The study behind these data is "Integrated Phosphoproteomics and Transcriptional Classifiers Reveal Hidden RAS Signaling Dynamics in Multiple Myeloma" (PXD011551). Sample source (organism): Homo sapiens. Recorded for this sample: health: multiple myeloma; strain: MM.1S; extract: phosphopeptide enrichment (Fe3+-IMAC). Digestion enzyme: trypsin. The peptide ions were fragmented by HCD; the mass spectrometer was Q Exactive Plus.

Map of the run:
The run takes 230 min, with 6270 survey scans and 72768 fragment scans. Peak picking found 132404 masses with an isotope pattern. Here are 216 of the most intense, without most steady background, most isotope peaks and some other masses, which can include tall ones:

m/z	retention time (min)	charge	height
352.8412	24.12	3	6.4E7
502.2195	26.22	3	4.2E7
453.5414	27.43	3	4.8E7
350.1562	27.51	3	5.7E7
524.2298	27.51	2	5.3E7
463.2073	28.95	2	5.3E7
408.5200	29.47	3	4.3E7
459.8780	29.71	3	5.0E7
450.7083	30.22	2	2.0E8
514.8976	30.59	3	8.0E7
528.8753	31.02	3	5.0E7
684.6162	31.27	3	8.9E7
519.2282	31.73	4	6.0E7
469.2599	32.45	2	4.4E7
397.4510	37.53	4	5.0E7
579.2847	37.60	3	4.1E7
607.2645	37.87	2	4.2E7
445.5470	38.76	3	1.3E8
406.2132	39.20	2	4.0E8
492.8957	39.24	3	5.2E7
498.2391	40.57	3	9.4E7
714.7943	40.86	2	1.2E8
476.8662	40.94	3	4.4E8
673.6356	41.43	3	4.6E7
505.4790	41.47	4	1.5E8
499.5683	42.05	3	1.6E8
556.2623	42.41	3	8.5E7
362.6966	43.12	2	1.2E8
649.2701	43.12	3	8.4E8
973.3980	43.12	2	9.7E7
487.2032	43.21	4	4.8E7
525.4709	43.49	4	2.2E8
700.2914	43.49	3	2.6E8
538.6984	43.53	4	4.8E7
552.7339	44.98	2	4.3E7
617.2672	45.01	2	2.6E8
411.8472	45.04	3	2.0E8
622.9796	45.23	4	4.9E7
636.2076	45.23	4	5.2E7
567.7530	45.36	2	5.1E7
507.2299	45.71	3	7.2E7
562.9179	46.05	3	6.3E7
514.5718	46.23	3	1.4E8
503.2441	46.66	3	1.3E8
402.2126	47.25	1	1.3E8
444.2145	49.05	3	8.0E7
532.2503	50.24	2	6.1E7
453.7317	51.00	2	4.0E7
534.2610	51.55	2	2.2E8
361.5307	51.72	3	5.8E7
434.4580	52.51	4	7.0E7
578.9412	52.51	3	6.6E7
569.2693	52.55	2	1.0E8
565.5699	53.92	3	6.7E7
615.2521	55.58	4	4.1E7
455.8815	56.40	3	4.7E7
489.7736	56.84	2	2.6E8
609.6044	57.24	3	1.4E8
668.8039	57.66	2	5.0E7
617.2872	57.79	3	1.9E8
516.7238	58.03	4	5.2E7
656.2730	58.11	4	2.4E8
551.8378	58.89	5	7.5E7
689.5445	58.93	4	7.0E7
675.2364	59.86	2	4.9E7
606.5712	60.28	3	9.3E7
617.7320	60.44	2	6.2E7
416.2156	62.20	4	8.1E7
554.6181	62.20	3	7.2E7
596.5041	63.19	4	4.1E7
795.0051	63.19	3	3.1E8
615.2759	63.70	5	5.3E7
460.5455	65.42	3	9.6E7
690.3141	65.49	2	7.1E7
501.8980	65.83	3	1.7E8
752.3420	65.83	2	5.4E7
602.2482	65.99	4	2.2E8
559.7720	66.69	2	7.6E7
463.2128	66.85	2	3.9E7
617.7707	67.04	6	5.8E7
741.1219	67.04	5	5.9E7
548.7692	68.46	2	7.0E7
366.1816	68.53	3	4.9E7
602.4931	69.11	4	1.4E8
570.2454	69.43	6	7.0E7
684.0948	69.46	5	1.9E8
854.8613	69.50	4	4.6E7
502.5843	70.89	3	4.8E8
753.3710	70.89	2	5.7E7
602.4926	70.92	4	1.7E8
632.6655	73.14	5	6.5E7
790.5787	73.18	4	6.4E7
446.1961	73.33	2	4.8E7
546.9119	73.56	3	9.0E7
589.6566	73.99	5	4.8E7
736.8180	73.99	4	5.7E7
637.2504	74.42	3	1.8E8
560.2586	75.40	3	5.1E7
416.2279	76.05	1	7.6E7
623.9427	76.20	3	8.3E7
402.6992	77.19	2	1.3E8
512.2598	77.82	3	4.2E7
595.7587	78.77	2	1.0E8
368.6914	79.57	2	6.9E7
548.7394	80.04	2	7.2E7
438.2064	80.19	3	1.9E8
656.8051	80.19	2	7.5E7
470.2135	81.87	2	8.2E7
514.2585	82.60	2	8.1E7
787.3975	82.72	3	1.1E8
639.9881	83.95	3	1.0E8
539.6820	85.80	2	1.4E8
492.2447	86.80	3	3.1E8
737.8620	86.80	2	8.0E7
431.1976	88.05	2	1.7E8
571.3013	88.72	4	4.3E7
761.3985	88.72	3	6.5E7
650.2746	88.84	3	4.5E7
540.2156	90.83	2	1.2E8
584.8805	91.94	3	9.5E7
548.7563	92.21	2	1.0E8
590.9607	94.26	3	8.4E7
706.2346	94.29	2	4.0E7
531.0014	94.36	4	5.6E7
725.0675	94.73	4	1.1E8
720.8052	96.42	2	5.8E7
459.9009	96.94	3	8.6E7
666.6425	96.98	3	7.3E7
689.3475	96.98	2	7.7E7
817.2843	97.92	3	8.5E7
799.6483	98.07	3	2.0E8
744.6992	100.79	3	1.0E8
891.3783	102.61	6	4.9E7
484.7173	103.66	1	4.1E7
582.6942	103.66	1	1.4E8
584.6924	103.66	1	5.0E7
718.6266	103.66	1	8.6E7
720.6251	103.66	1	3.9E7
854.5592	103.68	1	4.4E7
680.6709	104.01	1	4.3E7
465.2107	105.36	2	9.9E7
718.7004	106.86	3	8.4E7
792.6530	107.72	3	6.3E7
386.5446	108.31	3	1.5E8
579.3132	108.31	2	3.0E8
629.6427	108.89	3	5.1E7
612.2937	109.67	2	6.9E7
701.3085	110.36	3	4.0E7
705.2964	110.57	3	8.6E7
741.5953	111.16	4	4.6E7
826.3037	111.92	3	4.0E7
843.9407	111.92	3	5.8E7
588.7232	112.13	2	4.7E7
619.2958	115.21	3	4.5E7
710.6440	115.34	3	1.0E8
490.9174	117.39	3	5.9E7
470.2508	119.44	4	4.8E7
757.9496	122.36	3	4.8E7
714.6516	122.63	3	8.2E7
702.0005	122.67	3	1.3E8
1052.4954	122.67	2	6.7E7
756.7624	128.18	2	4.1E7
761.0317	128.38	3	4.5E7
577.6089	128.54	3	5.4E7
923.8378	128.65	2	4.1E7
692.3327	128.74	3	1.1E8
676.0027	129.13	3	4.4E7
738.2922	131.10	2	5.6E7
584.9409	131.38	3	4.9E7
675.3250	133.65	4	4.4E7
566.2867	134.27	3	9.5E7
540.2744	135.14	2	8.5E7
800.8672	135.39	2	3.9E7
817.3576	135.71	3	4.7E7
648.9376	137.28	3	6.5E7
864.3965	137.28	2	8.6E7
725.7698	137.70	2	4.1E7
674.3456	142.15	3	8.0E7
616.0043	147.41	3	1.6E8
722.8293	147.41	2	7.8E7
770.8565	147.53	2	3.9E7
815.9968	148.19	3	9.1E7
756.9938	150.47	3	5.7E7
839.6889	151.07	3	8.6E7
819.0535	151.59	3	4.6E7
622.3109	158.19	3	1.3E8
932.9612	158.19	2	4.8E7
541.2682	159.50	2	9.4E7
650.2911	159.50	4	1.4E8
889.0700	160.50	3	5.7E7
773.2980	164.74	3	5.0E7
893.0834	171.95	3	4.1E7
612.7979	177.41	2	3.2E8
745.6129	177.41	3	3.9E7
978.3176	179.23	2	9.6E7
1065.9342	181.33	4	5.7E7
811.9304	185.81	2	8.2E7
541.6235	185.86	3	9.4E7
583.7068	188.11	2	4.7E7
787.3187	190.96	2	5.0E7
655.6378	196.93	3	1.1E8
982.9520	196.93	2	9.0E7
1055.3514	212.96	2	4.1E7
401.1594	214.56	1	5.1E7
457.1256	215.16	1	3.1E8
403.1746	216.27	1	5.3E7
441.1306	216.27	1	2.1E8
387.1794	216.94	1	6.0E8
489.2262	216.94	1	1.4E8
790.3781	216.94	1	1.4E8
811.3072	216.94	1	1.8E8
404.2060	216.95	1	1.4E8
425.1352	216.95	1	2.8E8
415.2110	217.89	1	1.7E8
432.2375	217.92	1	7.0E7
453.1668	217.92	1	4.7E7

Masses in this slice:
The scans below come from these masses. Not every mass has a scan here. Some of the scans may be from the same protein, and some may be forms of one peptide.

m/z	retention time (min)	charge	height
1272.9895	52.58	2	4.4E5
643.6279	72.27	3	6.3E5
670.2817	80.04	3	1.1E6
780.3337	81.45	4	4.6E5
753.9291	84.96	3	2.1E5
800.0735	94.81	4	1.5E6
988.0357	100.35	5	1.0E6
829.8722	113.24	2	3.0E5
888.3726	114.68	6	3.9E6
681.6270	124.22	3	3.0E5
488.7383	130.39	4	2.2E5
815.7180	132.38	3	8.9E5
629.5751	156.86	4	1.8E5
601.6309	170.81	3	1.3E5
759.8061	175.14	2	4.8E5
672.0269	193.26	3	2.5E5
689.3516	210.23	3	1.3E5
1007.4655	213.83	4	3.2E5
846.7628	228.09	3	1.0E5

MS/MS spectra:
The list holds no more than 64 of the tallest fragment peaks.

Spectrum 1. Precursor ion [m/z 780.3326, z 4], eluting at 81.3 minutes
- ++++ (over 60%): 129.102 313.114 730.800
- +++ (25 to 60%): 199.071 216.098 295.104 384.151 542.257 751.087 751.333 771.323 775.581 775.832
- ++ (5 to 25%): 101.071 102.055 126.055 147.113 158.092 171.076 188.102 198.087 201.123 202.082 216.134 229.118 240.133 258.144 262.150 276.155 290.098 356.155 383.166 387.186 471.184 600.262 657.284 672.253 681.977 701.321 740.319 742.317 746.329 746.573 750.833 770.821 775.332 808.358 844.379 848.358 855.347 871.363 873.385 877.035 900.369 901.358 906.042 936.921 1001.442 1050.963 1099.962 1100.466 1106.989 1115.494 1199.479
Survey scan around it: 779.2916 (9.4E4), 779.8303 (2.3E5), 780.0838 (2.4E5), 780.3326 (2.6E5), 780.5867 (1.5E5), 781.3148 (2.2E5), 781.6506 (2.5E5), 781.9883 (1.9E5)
Possible sequences:
- QSNASSDVEVEEKETSVSKEDT[+79.9663]DHEEK selected as M+2, 75%
- QSNASSDVEVEEKETSVS[+79.9663]KEDTDHEEK selected as M+2, 20%
The doubt is over which residue is modified.
Labelled peaks for the leading candidate:
- 147.113: y1
- 276.155: y2
- 542.257: y4
- 657.284: y5
- 1099.962: y18++
- 877.035: y22+++
- 906.042: y23+++
- 216.098: b2
- 129.102: y1-H2O
- 258.144: y2-H2O
- 387.186: y3-H2O
- 740.319: y6-H3PO4
- 855.347: y7-H3PO4
- 600.262: y10-H3PO4++
- 936.921: y16-H3PO4++
- 1001.442: y17-H3PO4++
- 1050.963: y18-H3PO4++
- 1115.494: y19-H3PO4++
- 198.087: b2-H2O
- 199.071: b2-NH3
- 313.114: b3-NH3
- 383.166: b4-H2O
- 384.151: b4-NH3
- 471.184: b5-NH3
- 672.253: b7-H2O
- 771.323: b8-H2O
- 900.369: b9-H2O
- 901.358: b9-NH3
- 808.358: b15-H2O++
- 101.071: a1
- 188.102: a2
- 775.332: precursor-H2O++++
- 775.581: precursor-NH3++++
- 201.123: int VE-CO
- 202.082: int SN
- 216.134: int SK
- 229.118: int VE
- 290.098: int SSD
- 102.055: imm. E
- 775.832: precursor-NH3++++ isotope
- 1100.466: y18++ isotope

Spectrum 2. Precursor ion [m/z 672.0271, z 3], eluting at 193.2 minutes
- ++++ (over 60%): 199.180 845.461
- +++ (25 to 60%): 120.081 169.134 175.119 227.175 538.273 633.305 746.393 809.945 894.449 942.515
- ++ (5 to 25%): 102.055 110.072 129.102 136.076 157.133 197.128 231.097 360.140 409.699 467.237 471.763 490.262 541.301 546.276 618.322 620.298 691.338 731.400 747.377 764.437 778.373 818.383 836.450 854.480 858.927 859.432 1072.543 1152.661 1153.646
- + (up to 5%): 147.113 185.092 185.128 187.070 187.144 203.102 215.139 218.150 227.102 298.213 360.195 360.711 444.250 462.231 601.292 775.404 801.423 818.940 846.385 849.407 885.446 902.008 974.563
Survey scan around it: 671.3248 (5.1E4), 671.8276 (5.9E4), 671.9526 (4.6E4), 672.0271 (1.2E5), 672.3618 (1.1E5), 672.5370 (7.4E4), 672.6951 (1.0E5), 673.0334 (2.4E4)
Possible sequences:
- IIAPSRGS[+79.9663]PLPVLSWANR, 90%
- IIAPS[+79.9663]RGSPLPVLSWANR, 10%
The doubt is over which residue is modified.
Labelled peaks for the leading candidate:
- 175.119: y1
- 360.195: y3
- 546.276: y4
- 633.305: y5
- 746.393: y6
- 845.461: y7
- 942.515: y8
- 471.763: y8++
- 1152.661: y10
- 858.927: y15++
- 894.449: y16++
- 227.175: b2
- 298.213: b3
- 1072.543: b10
- 809.945: y15-H3PO4++
- 885.446: y16-H2O++
- 902.008: y17-H3PO4++
- 764.437: b8-H3PO4
- 818.940: b15-H2O++
- 199.180: a2
- 157.133: int IA-CO
- 169.134: int PV-CO
- 185.092: int PS
- 185.128: int IA
- 197.128: int PV
- 859.432: y15++ isotope

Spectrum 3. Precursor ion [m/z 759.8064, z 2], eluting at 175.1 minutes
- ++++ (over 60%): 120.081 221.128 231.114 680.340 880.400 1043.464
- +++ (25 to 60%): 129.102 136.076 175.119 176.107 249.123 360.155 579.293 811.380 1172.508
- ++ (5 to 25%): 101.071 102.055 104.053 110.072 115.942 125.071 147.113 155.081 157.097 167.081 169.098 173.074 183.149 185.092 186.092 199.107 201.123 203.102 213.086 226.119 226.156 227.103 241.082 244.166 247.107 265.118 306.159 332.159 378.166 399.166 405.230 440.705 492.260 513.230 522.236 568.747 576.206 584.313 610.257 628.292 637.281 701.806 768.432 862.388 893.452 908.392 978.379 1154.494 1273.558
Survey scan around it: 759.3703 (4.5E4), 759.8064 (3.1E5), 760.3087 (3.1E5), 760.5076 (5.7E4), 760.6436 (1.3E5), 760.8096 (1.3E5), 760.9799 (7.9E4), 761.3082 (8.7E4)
Possible sequences:
- FTEYS[+79.9663]MTSSVMR, 99%
Labelled peaks:
- 175.119: y1
- 306.159: y2
- 405.230: y3
- 492.260: y4
- 579.293: y5
- 680.340: y6
- 811.380: y7
- 978.379: y8
- 249.123: b2
- 378.166: b3
- 332.159: y6-NH3++
- 880.400: y8-H3PO4
- 440.705: y8-H3PO4++
- 1043.464: y9-H3PO4
- 522.236: y9-H3PO4++
- 1172.508: y10-H3PO4
- 1273.558: y11-H3PO4
- 637.281: y11-H3PO4++
- 231.114: b2-H2O
- 360.155: b3-H2O
- 610.257: b5-H3PO4
- 221.128: a2
- 102.055: imm. E
- 104.053: imm. M
- 120.081: imm. F
- 136.076: imm. Y

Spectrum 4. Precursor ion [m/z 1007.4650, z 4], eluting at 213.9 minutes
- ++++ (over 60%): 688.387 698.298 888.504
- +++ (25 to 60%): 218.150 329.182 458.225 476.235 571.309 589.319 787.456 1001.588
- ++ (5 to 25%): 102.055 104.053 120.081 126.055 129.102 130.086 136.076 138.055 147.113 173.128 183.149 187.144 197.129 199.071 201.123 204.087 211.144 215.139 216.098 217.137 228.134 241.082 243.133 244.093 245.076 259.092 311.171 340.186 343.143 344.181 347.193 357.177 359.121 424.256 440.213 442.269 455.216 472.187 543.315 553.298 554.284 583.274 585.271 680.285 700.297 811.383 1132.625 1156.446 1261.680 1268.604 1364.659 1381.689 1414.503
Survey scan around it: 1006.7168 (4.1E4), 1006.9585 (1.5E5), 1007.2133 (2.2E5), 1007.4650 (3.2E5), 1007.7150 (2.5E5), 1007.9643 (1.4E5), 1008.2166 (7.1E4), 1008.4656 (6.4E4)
Possible sequences:
- LNTLEPLEDQDLPMNELDES[+79.9663]EEEEMITVVLEEAK selected as M+2, 95%
- LNTLEPLEDQDLPMN[+0.9840]ELDES[+79.9663]EEEEMITVVLEEAK selected as M+1, 5%
The extra dalton could be deamidation or an isotope peak.
Labelled peaks for the leading candidate:
- 147.113: y1
- 218.150: y2
- 347.193: y3
- 476.235: y4
- 589.319: y5
- 688.387: y6
- 787.456: y7
- 888.504: y8
- 1001.588: y9
- 1132.625: y10
- 1261.680: y11
- 228.134: b2
- 329.182: b3
- 442.269: b4
- 571.309: b5
- 1268.604: b11
- 1381.689: b12
- 129.102: y1-H2O
- 130.086: y1-NH3
- 201.123: y2-NH3
- 458.225: y4-H2O
- 311.171: b3-H2O
- 424.256: b4-H2O
- 553.298: b5-H2O
- 554.284: b5-NH3
- 1364.659: b12-NH3
- 543.315: a5
- 183.149: int PL-CO
- 187.144: int TL-CO
- 197.129: int TL-H2O
- 211.144: int PL
- 215.139: int TL
- 216.098: int NT
- 241.082: int EE-H2O
- 243.133: int LE
- 244.093: int DQ
- 245.076: int ED
- 259.092: int EE
- 340.186: int LEP
- 343.143: int PMN
- 344.181: int TLE
- 357.177: int QDL
- 359.121: int DQD
- 455.216: int PLED
- 472.187: int PMNE
- 583.274: int PLEDQ
- 585.271: int PMNEL
- 698.298: int PLEDQD
- 700.297: int PMNELD
- 102.055: imm. E
- 104.053: imm. M

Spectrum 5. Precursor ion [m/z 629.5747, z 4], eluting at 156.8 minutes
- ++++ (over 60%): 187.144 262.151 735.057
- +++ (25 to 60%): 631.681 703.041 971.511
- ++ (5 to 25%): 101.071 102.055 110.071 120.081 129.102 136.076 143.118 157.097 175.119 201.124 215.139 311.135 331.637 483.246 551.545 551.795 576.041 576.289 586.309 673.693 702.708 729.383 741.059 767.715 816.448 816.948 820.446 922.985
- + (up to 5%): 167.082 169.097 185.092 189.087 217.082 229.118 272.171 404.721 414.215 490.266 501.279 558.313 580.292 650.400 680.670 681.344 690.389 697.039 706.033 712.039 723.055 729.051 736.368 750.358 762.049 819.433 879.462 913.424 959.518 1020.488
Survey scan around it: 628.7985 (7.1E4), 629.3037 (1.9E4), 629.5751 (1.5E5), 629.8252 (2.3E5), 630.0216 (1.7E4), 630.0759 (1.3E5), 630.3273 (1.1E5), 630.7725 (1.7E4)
Possible sequences:
- TLPSGS[+79.9663]PRPGQLERPTSLALDSR, 65%
- TLPS[+79.9663]GSPRPGQLERPTSLALDSR, 25%
The doubt is over which residue is modified.
Labelled peaks for the leading candidate:
- 175.119: y1
- 262.151: y2
- 490.266: y4
- 959.518: y9
- 558.313: y10++
- 820.446: y15++
- 631.681: y17+++
- 767.715: y21+++
- 576.041: y21++++
- 215.139: b2
- 187.144: a2
- 101.071: imm. Q
- 102.055: imm. E
- 576.289: y21++++ isotope

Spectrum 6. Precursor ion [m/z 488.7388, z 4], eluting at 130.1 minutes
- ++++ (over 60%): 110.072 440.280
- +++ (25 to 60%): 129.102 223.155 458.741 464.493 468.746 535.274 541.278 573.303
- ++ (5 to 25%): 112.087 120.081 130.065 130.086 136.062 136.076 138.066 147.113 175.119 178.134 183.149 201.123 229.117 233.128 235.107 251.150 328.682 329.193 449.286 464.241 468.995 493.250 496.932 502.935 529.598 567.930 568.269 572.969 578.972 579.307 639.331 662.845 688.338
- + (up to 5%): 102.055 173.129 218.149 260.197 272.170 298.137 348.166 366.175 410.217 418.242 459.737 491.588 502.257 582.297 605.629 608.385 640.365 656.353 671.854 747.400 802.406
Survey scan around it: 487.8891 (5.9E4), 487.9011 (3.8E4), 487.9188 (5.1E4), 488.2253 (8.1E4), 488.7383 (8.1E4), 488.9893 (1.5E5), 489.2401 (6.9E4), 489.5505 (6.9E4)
Possible sequences:
- HIDFSLRS[+79.9663]PYGGGRPGR, 65%
- HIDFS[+79.9663]LRSPYGGGRPGR, 30%
The doubt is over which residue is modified.
Labelled peaks for the leading candidate:
- 175.119: y1
- 329.193: y3
- 656.353: y7
- 328.682: y7++
- 410.217: y8++
- 458.741: y9++
- 567.930: y15+++
- 605.629: y16+++
- 251.150: b2
- 366.175: b3
- 639.331: y7-NH3
- 493.250: y10-H3PO4++
- 348.166: b3-H2O
- 223.155: a2
- 464.241: precursor-H3PO4++++
- 110.072: imm. H
- 112.087: imm. R-NH3
- 120.081: imm. F
- 136.076: imm. Y
- 464.493: precursor-H3PO4++++ isotope
- 568.269: y15+++ isotope

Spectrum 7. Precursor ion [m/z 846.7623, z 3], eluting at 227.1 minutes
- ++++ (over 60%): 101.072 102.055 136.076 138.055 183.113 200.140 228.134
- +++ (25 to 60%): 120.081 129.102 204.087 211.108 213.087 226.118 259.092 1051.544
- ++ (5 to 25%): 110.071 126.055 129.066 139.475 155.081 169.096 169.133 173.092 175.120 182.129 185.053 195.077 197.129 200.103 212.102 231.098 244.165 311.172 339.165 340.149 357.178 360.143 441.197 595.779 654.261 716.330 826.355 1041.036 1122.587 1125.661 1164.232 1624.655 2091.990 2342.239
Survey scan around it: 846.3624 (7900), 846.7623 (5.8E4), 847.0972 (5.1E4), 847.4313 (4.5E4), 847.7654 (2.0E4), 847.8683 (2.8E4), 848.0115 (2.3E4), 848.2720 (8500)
Possible sequences:
- QVETEEAGVVTTATASVNLKVS[+79.9663]PK, 75%
- QVETEEAGVVTTATAS[+79.9663]VNLKVSPK, 15%
The doubt is over which residue is modified.
Labelled peaks for the leading candidate:
- 244.165: y2
- 1051.544: y9
- 1122.587: y10
- 1041.036: y20++
- 228.134: b2
- 357.178: b3
- 129.102: y1-H2O
- 1125.661: y11-H3PO4
- 211.108: b2-NH3
- 339.165: b3-H2O
- 340.149: b3-NH3
- 441.197: b4-NH3
- 826.355: b8-H2O
- 101.072: a1
- 200.140: a2
- 102.055: imm. E

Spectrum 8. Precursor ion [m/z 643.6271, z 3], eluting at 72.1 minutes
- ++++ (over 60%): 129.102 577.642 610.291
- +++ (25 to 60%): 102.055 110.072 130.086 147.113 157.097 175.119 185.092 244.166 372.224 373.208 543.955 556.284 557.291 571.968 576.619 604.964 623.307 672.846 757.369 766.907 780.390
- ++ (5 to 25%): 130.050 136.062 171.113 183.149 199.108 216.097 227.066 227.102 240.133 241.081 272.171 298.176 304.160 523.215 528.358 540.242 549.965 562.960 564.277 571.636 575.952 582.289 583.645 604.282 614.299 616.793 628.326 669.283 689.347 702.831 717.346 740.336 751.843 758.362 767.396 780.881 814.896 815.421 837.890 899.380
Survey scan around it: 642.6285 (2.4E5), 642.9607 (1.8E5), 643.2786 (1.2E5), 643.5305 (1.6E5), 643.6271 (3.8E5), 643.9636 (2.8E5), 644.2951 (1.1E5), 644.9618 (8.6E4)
Possible sequences:
- SPLEHSS[+79.9663]PEKEAPSPEK, 75%
- SPLEHS[+79.9663]SPEKEAPSPEK, 25%
The doubt is over which residue is modified.
Labelled peaks for the leading candidate:
- 147.113: y1
- 373.208: y3
- 557.291: y5
- 628.326: y6
- 757.369: y7
- 556.284: y10++
- 185.092: b2
- 298.176: b3
- 564.277: b5
- 129.102: y1-H2O
- 130.086: y1-NH3
- 740.336: y7-NH3
- 157.097: a2
- 102.055: imm. E
- 110.072: imm. H

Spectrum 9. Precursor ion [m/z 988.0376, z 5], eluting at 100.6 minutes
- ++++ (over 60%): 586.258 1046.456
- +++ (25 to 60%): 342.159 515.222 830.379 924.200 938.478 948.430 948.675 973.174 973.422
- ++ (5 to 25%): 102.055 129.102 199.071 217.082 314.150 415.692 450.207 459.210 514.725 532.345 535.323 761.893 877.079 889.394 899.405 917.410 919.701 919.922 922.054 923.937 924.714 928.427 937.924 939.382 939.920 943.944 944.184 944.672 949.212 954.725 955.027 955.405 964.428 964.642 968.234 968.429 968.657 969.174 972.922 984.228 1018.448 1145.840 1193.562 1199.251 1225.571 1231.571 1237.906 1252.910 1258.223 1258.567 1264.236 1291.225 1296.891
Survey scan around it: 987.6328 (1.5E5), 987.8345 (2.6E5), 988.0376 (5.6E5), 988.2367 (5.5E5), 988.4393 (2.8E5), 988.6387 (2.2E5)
Possible sequences: unidentified

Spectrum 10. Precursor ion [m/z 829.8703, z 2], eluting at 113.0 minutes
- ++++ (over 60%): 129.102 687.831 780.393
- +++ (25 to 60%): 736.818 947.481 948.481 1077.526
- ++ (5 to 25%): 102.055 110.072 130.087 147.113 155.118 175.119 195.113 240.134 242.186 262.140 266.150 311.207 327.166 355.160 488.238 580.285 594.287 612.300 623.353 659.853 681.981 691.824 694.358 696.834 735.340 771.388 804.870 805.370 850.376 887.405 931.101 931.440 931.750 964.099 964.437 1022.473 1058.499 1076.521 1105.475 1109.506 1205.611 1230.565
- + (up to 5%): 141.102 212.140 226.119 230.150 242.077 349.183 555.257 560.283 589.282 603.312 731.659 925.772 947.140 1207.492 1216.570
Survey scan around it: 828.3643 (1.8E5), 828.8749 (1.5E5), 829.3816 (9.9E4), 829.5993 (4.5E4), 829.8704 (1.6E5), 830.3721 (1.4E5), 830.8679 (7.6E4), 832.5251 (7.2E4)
Possible sequences:
- VSPPAPGS[+79.9663]APETPEDK, 85%
Labelled peaks:
- 147.113: y1
- 262.140: y2
- 488.238: y4
- 589.282: y5
- 1207.492: y11
- 736.818: y14++
- 129.102: y1-H2O
- 130.087: y1-NH3
- 1109.506: y11-H3PO4
- 555.257: y11-H3PO4++
- 687.831: y14-H3PO4++
- 266.150: b3-H2O
- 226.119: int APG
- 102.055: imm. E

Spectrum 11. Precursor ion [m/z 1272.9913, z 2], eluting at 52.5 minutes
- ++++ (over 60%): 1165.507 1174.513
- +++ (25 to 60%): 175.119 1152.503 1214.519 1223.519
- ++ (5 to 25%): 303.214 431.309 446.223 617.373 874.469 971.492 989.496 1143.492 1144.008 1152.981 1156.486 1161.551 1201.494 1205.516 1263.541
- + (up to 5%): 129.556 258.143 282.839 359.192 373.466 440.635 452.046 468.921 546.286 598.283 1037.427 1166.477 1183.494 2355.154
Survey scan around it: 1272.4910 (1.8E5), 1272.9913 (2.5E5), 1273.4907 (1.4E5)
Possible sequences:
- TGVTSTS[+79.9663]DS[+79.9663]EEEGDDQEGEKKR selected as M+1, 40%
- TGVTST[+79.9663]S[+79.9663]DSEEEGDDQEGEKKR selected as M+1, 20%
- TGVTST[+79.9663]SDS[+79.9663]EEEGDDQEGEKKR selected as M+1, 20%
The doubt is over which residue is modified.
Labelled peaks for the leading candidate:
- 175.119: y1
- 303.214: y2
- 431.309: y3
- 617.373: y5
- 874.469: y7
- 989.496: y8
- 1161.551: y10
- 258.143: b3
- 359.192: b4
- 446.223: b5
- 971.492: y8-H2O

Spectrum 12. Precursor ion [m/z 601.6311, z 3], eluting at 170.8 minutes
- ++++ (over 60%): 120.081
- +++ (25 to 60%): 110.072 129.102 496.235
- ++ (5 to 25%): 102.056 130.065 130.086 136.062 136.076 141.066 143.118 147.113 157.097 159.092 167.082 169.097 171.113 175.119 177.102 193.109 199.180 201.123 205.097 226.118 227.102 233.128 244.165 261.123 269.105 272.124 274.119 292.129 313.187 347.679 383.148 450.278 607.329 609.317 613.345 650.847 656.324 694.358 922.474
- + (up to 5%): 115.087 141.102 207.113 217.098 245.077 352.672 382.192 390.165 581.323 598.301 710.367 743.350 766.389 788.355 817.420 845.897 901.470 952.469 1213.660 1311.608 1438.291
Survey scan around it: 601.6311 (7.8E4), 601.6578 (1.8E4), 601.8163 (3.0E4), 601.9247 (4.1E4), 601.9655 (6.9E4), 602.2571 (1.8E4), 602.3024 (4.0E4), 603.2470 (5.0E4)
Possible sequences:
- LGFSSPYEGVLNKS[+79.9663]PK, 99%
Labelled peaks:
- 147.113: y1
- 244.165: y2
- 766.389: y6
- 922.474: y8
- 656.324: y11++
- 743.350: y13++
- 171.113: b2
- 129.102: y1-H2O
- 130.086: y1-NH3
- 313.187: y3-H3PO4
- 157.097: y3-H3PO4++
- 1213.660: y11-H3PO4
- 607.329: y11-H3PO4++
- 650.847: y12-H3PO4++
- 694.358: y13-H3PO4++
- 143.118: a2
- 177.102: int GF-CO
- 205.097: int GF
- 233.128: int PY-CO
- 261.123: int PY
- 272.124: int SSP
- 274.119: int GFS-H2O
- 292.129: int GFS
- 390.165: int PYE
- 102.056: imm. E
- 120.081: imm. F
- 136.076: imm. Y

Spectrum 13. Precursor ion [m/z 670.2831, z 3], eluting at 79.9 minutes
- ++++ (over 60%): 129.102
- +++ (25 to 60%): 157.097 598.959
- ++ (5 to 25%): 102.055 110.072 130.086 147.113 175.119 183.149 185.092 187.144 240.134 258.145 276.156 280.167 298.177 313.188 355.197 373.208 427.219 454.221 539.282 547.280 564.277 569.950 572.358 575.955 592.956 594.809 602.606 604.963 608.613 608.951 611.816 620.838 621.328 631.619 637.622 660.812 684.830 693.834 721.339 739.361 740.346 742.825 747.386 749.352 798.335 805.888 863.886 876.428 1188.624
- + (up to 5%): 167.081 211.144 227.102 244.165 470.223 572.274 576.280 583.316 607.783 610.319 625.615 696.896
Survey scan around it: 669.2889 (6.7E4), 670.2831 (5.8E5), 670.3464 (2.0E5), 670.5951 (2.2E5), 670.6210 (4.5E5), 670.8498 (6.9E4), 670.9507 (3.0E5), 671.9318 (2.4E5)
Possible sequences:
- SPLEHSS[+79.9663]PEKEAPS[+79.9663]PEK, 65%
- SPLEHS[+79.9663]SPEKEAPS[+79.9663]PEK, 30%
The doubt is over which residue is modified.
Labelled peaks for the leading candidate:
- 147.113: y1
- 276.156: y2
- 373.208: y3
- 185.092: b2
- 298.177: b3
- 427.219: b4
- 564.277: b5
- 129.102: y1-H2O
- 130.086: y1-NH3
- 258.145: y2-H2O
- 355.197: y3-H2O
- 539.282: y5-H3PO4
- 610.319: y6-H3PO4
- 739.361: y7-H3PO4
- 547.280: y10-H3PO4++
- 742.825: y13-H3PO4++
- 863.886: y15-H3PO4++
- 167.081: b2-H2O
- 280.167: b3-H2O
- 157.097: a2
- 637.622: precursor-H3PO4+++
- 102.055: imm. E
- 110.072: imm. H

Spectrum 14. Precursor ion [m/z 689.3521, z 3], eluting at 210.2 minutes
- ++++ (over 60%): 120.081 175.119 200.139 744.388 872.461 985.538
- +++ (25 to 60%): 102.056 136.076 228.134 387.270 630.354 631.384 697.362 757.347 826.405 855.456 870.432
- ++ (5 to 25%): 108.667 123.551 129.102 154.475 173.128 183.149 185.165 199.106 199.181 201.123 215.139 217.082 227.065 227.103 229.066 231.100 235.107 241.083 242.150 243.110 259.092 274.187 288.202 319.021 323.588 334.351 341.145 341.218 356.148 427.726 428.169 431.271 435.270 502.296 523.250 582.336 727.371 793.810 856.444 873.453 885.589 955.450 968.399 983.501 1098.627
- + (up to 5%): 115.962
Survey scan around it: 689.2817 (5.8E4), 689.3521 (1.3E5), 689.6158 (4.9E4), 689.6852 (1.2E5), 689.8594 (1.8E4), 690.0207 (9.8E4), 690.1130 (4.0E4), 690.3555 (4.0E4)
Possible sequences:
- LSFS[+79.9663]PENILIQNQDIVR, 95%
Labelled peaks:
- 175.119: y1
- 274.187: y2
- 387.270: y3
- 502.296: y4
- 630.354: y5
- 744.388: y6
- 872.461: y7
- 985.538: y8
- 1098.627: y9
- 201.123: b2
- 968.399: b8
- 727.371: y6-NH3
- 427.726: y7-H2O++
- 757.347: b7-H3PO4
- 870.432: b8-H3PO4
- 983.501: b9-H3PO4
- 173.128: a2
- 199.106: int PE-CO
- 200.139: int NI-CO
- 227.103: int PE
- 228.134: int NI
- 235.107: int SF
- 242.150: int IQ
- 243.110: int QN
- 341.145: int PEN
- 341.218: int NIL
- 102.056: imm. E
- 120.081: imm. F

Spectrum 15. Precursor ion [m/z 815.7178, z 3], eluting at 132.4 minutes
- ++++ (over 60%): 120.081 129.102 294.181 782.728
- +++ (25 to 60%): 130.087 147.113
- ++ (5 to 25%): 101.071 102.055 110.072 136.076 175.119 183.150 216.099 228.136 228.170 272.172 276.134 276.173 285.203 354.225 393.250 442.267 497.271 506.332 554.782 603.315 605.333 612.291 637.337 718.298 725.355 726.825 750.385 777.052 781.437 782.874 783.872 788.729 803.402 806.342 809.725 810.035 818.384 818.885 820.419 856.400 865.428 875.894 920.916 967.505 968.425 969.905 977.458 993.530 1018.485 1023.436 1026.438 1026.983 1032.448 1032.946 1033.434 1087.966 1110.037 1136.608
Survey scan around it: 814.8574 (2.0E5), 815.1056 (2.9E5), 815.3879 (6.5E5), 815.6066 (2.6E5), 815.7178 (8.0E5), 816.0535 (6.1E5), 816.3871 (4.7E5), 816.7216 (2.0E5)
Possible sequences: unknown

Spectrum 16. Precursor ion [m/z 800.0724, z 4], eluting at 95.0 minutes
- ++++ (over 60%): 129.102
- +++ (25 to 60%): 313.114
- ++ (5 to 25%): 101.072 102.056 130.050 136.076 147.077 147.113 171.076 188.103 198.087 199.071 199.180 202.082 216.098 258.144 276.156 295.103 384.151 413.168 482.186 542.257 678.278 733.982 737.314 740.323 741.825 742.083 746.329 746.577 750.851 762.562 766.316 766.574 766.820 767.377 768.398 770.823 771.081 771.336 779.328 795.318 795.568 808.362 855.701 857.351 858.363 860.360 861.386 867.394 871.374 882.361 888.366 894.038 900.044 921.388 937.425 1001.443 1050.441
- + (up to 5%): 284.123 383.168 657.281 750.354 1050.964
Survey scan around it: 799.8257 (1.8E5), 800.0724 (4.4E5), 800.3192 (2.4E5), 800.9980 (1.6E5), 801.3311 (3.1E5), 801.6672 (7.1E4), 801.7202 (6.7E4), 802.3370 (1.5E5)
Possible sequences:
- QSNASS[+79.9663]DVEVEEKETSVSKEDT[+79.9663]DHEEK selected as M+1, 15%
- QSNASS[+79.9663]DVEVEEKETSVS[+79.9663]KEDTDHEEK selected as M+1, 15%
- QSNASS[+79.9663]DVEVEEKETS[+79.9663]VSKEDTDHEEK selected as M+1, 10%
- QSNAS[+79.9663]SDVEVEEKETSVSKEDT[+79.9663]DHEEK selected as M+1, 10%
The doubt is over which residue is modified.
Labelled peaks for the leading candidate:
- 147.113: y1
- 276.156: y2
- 542.257: y4
- 657.281: y5
- 921.388: y15++
- 1050.441: y17++
- 216.098: b2
- 857.351: b15++
- 129.102: y1-H2O
- 258.144: y2-H2O
- 740.323: y6-H3PO4
- 1001.443: y17-H3PO4++
- 198.087: b2-H2O
- 199.071: b2-NH3
- 313.114: b3-NH3
- 383.168: b4-H2O
- 384.151: b4-NH3
- 771.336: b8-H3PO4
- 808.362: b15-H3PO4++
- 101.072: a1
- 188.103: a2
- 795.318: precursor-H2O++++
- 795.568: precursor-NH3++++
- 102.056: imm. E

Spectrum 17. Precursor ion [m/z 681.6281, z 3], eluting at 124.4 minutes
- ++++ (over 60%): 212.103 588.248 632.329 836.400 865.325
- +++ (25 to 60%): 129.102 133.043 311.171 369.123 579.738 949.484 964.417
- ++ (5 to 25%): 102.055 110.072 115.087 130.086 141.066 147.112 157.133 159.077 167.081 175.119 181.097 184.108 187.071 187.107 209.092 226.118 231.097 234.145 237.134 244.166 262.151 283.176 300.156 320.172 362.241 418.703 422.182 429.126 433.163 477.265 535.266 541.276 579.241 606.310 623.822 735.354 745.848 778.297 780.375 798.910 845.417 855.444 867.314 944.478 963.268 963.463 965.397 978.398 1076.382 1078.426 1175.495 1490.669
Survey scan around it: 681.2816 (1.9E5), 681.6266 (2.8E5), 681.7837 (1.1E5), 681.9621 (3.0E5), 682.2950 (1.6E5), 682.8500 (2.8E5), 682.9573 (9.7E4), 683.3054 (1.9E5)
Possible sequences:
- QPC[+57.0215]PSES[+79.9663]DIITEEDKSK, 70%
- QPC[+57.0215]PS[+79.9663]ESDIITEEDKSK, 25%
The doubt is over which residue is modified.
Labelled peaks for the leading candidate:
- 147.112: y1
- 234.145: y2
- 362.241: y3
- 477.265: y4
- 606.310: y5
- 735.354: y6
- 836.400: y7
- 418.703: y7++
- 949.484: y8
- 226.118: b2
- 129.102: y1-H2O
- 130.086: y1-NH3
- 623.822: y11-H3PO4++
- 780.375: y14-H3PO4++
- 209.092: b2-NH3
- 369.123: b3-NH3
- 1076.382: b9-H2O
- 102.055: imm. E
- 133.043: imm. C(cam)

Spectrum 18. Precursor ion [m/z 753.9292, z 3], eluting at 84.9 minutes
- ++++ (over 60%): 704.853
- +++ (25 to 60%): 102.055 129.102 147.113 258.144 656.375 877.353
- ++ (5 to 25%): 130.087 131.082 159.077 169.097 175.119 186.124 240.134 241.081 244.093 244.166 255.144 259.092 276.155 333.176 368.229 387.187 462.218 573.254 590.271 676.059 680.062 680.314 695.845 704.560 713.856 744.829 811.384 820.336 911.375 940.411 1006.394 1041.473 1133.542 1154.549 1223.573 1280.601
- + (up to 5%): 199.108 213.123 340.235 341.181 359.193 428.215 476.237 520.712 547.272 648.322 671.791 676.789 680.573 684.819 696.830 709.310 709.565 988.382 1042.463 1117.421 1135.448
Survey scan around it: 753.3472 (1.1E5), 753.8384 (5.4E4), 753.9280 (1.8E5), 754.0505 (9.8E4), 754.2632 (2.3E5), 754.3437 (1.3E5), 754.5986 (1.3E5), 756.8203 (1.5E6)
Possible sequences:
- TGVTSTS[+79.9663]DS[+79.9663]EEEGDDQEGEK, 75%
- TGVTS[+79.9663]TSDS[+79.9663]EEEGDDQEGEK, 5%
The doubt is over which residue is modified.
Labelled peaks for the leading candidate:
- 147.113: y1
- 276.155: y2
- 333.176: y3
- 462.218: y4
- 820.336: y7
- 877.353: y8
- 1006.394: y9
- 1135.448: y10
- 159.077: b2
- 258.144: b3
- 359.193: b4
- 547.272: b6
- 129.102: y1-H2O
- 130.087: y1-NH3
- 573.254: y5-NH3
- 988.382: y9-H2O
- 1117.421: y10-H2O
- 240.134: b3-H2O
- 341.181: b4-H2O
- 428.215: b5-H2O
- 131.082: a2
- 102.055: imm. E

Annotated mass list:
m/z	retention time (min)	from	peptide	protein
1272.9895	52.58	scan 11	TGVTSTS[+79.9663]DS[+79.9663]EEEGDDQEGEKKR selected as M+1 (only a guess)	PSIP1, if the peptide is right
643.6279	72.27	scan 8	SPLEHSS[+79.9663]PEKEAPSPEK (site uncertain)	MYO9B
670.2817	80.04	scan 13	SPLEHSS[+79.9663]PEKEAPS[+79.9663]PEK (site uncertain)	MYO9B
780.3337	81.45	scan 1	QSNASSDVEVEEKETSVSKEDT[+79.9663]DHEEK selected as M+2 (site uncertain)	PSIP1
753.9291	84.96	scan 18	TGVTSTS[+79.9663]DS[+79.9663]EEEGDDQEGEK (uncertain)	PSIP1, if the peptide is right
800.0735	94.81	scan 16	QSNASS[+79.9663]DVEVEEKETSVSKEDT[+79.9663]DHEEK selected as M+1 (only a guess)	PSIP1, if the peptide is right
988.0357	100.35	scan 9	not assigned	-
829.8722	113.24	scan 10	VSPPAPGS[+79.9663]APETPEDK	MYO9B
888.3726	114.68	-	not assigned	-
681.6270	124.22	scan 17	QPC[+57.0215]PSES[+79.9663]DIITEEDKSK (site uncertain)	PSIP1
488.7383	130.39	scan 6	HIDFSLRS[+79.9663]PYGGGRPGR (site uncertain)	RPS9
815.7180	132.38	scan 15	not assigned	-
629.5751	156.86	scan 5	TLPSGS[+79.9663]PRPGQLERPTSLALDSR (site uncertain)	MYO9B
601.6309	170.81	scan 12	LGFSSPYEGVLNKS[+79.9663]PK	MYO9B
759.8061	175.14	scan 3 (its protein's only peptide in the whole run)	FTEYS[+79.9663]MTSSVMR	LTV1 (rests on one peptide)
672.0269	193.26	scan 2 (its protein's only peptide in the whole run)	IIAPSRGS[+79.9663]PLPVLSWANR (site uncertain)	CCNE1 (rests on one peptide)
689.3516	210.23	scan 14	LSFS[+79.9663]PENILIQNQDIVR	ICE1
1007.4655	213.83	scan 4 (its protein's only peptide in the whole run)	LNTLEPLEDQDLPMNELDES[+79.9663]EEEEMITVVLEEAK selected as M+2	LTV1 (rests on one peptide)
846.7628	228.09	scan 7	QVETEEAGVVTTATASVNLKVS[+79.9663]PK (site uncertain)	PSIP1

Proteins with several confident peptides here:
- Scans 1, 7 and 17: 3 peptides of PC4 and SFRS1-interacting protein (PSIP1, O75475). These scans cover residues 101-127, 156-179 and 202-218 of its 530 residues. Scans 11, 16 and 18 may belong here too.
- Scans 3 and 4: 2 peptides of Protein LTV1 homolog (LTV1, Q96GA3). These scans cover residues 240-251 and 312-345 of its 475 residues.
- Scans 5, 8, 10, 12 and 13: 4 peptides of Unconventional myosin-IXb (MYO9B, Q13459). These scans cover residues 1109-1125, 1237-1275 and 1922-1937 of its 2157 residues.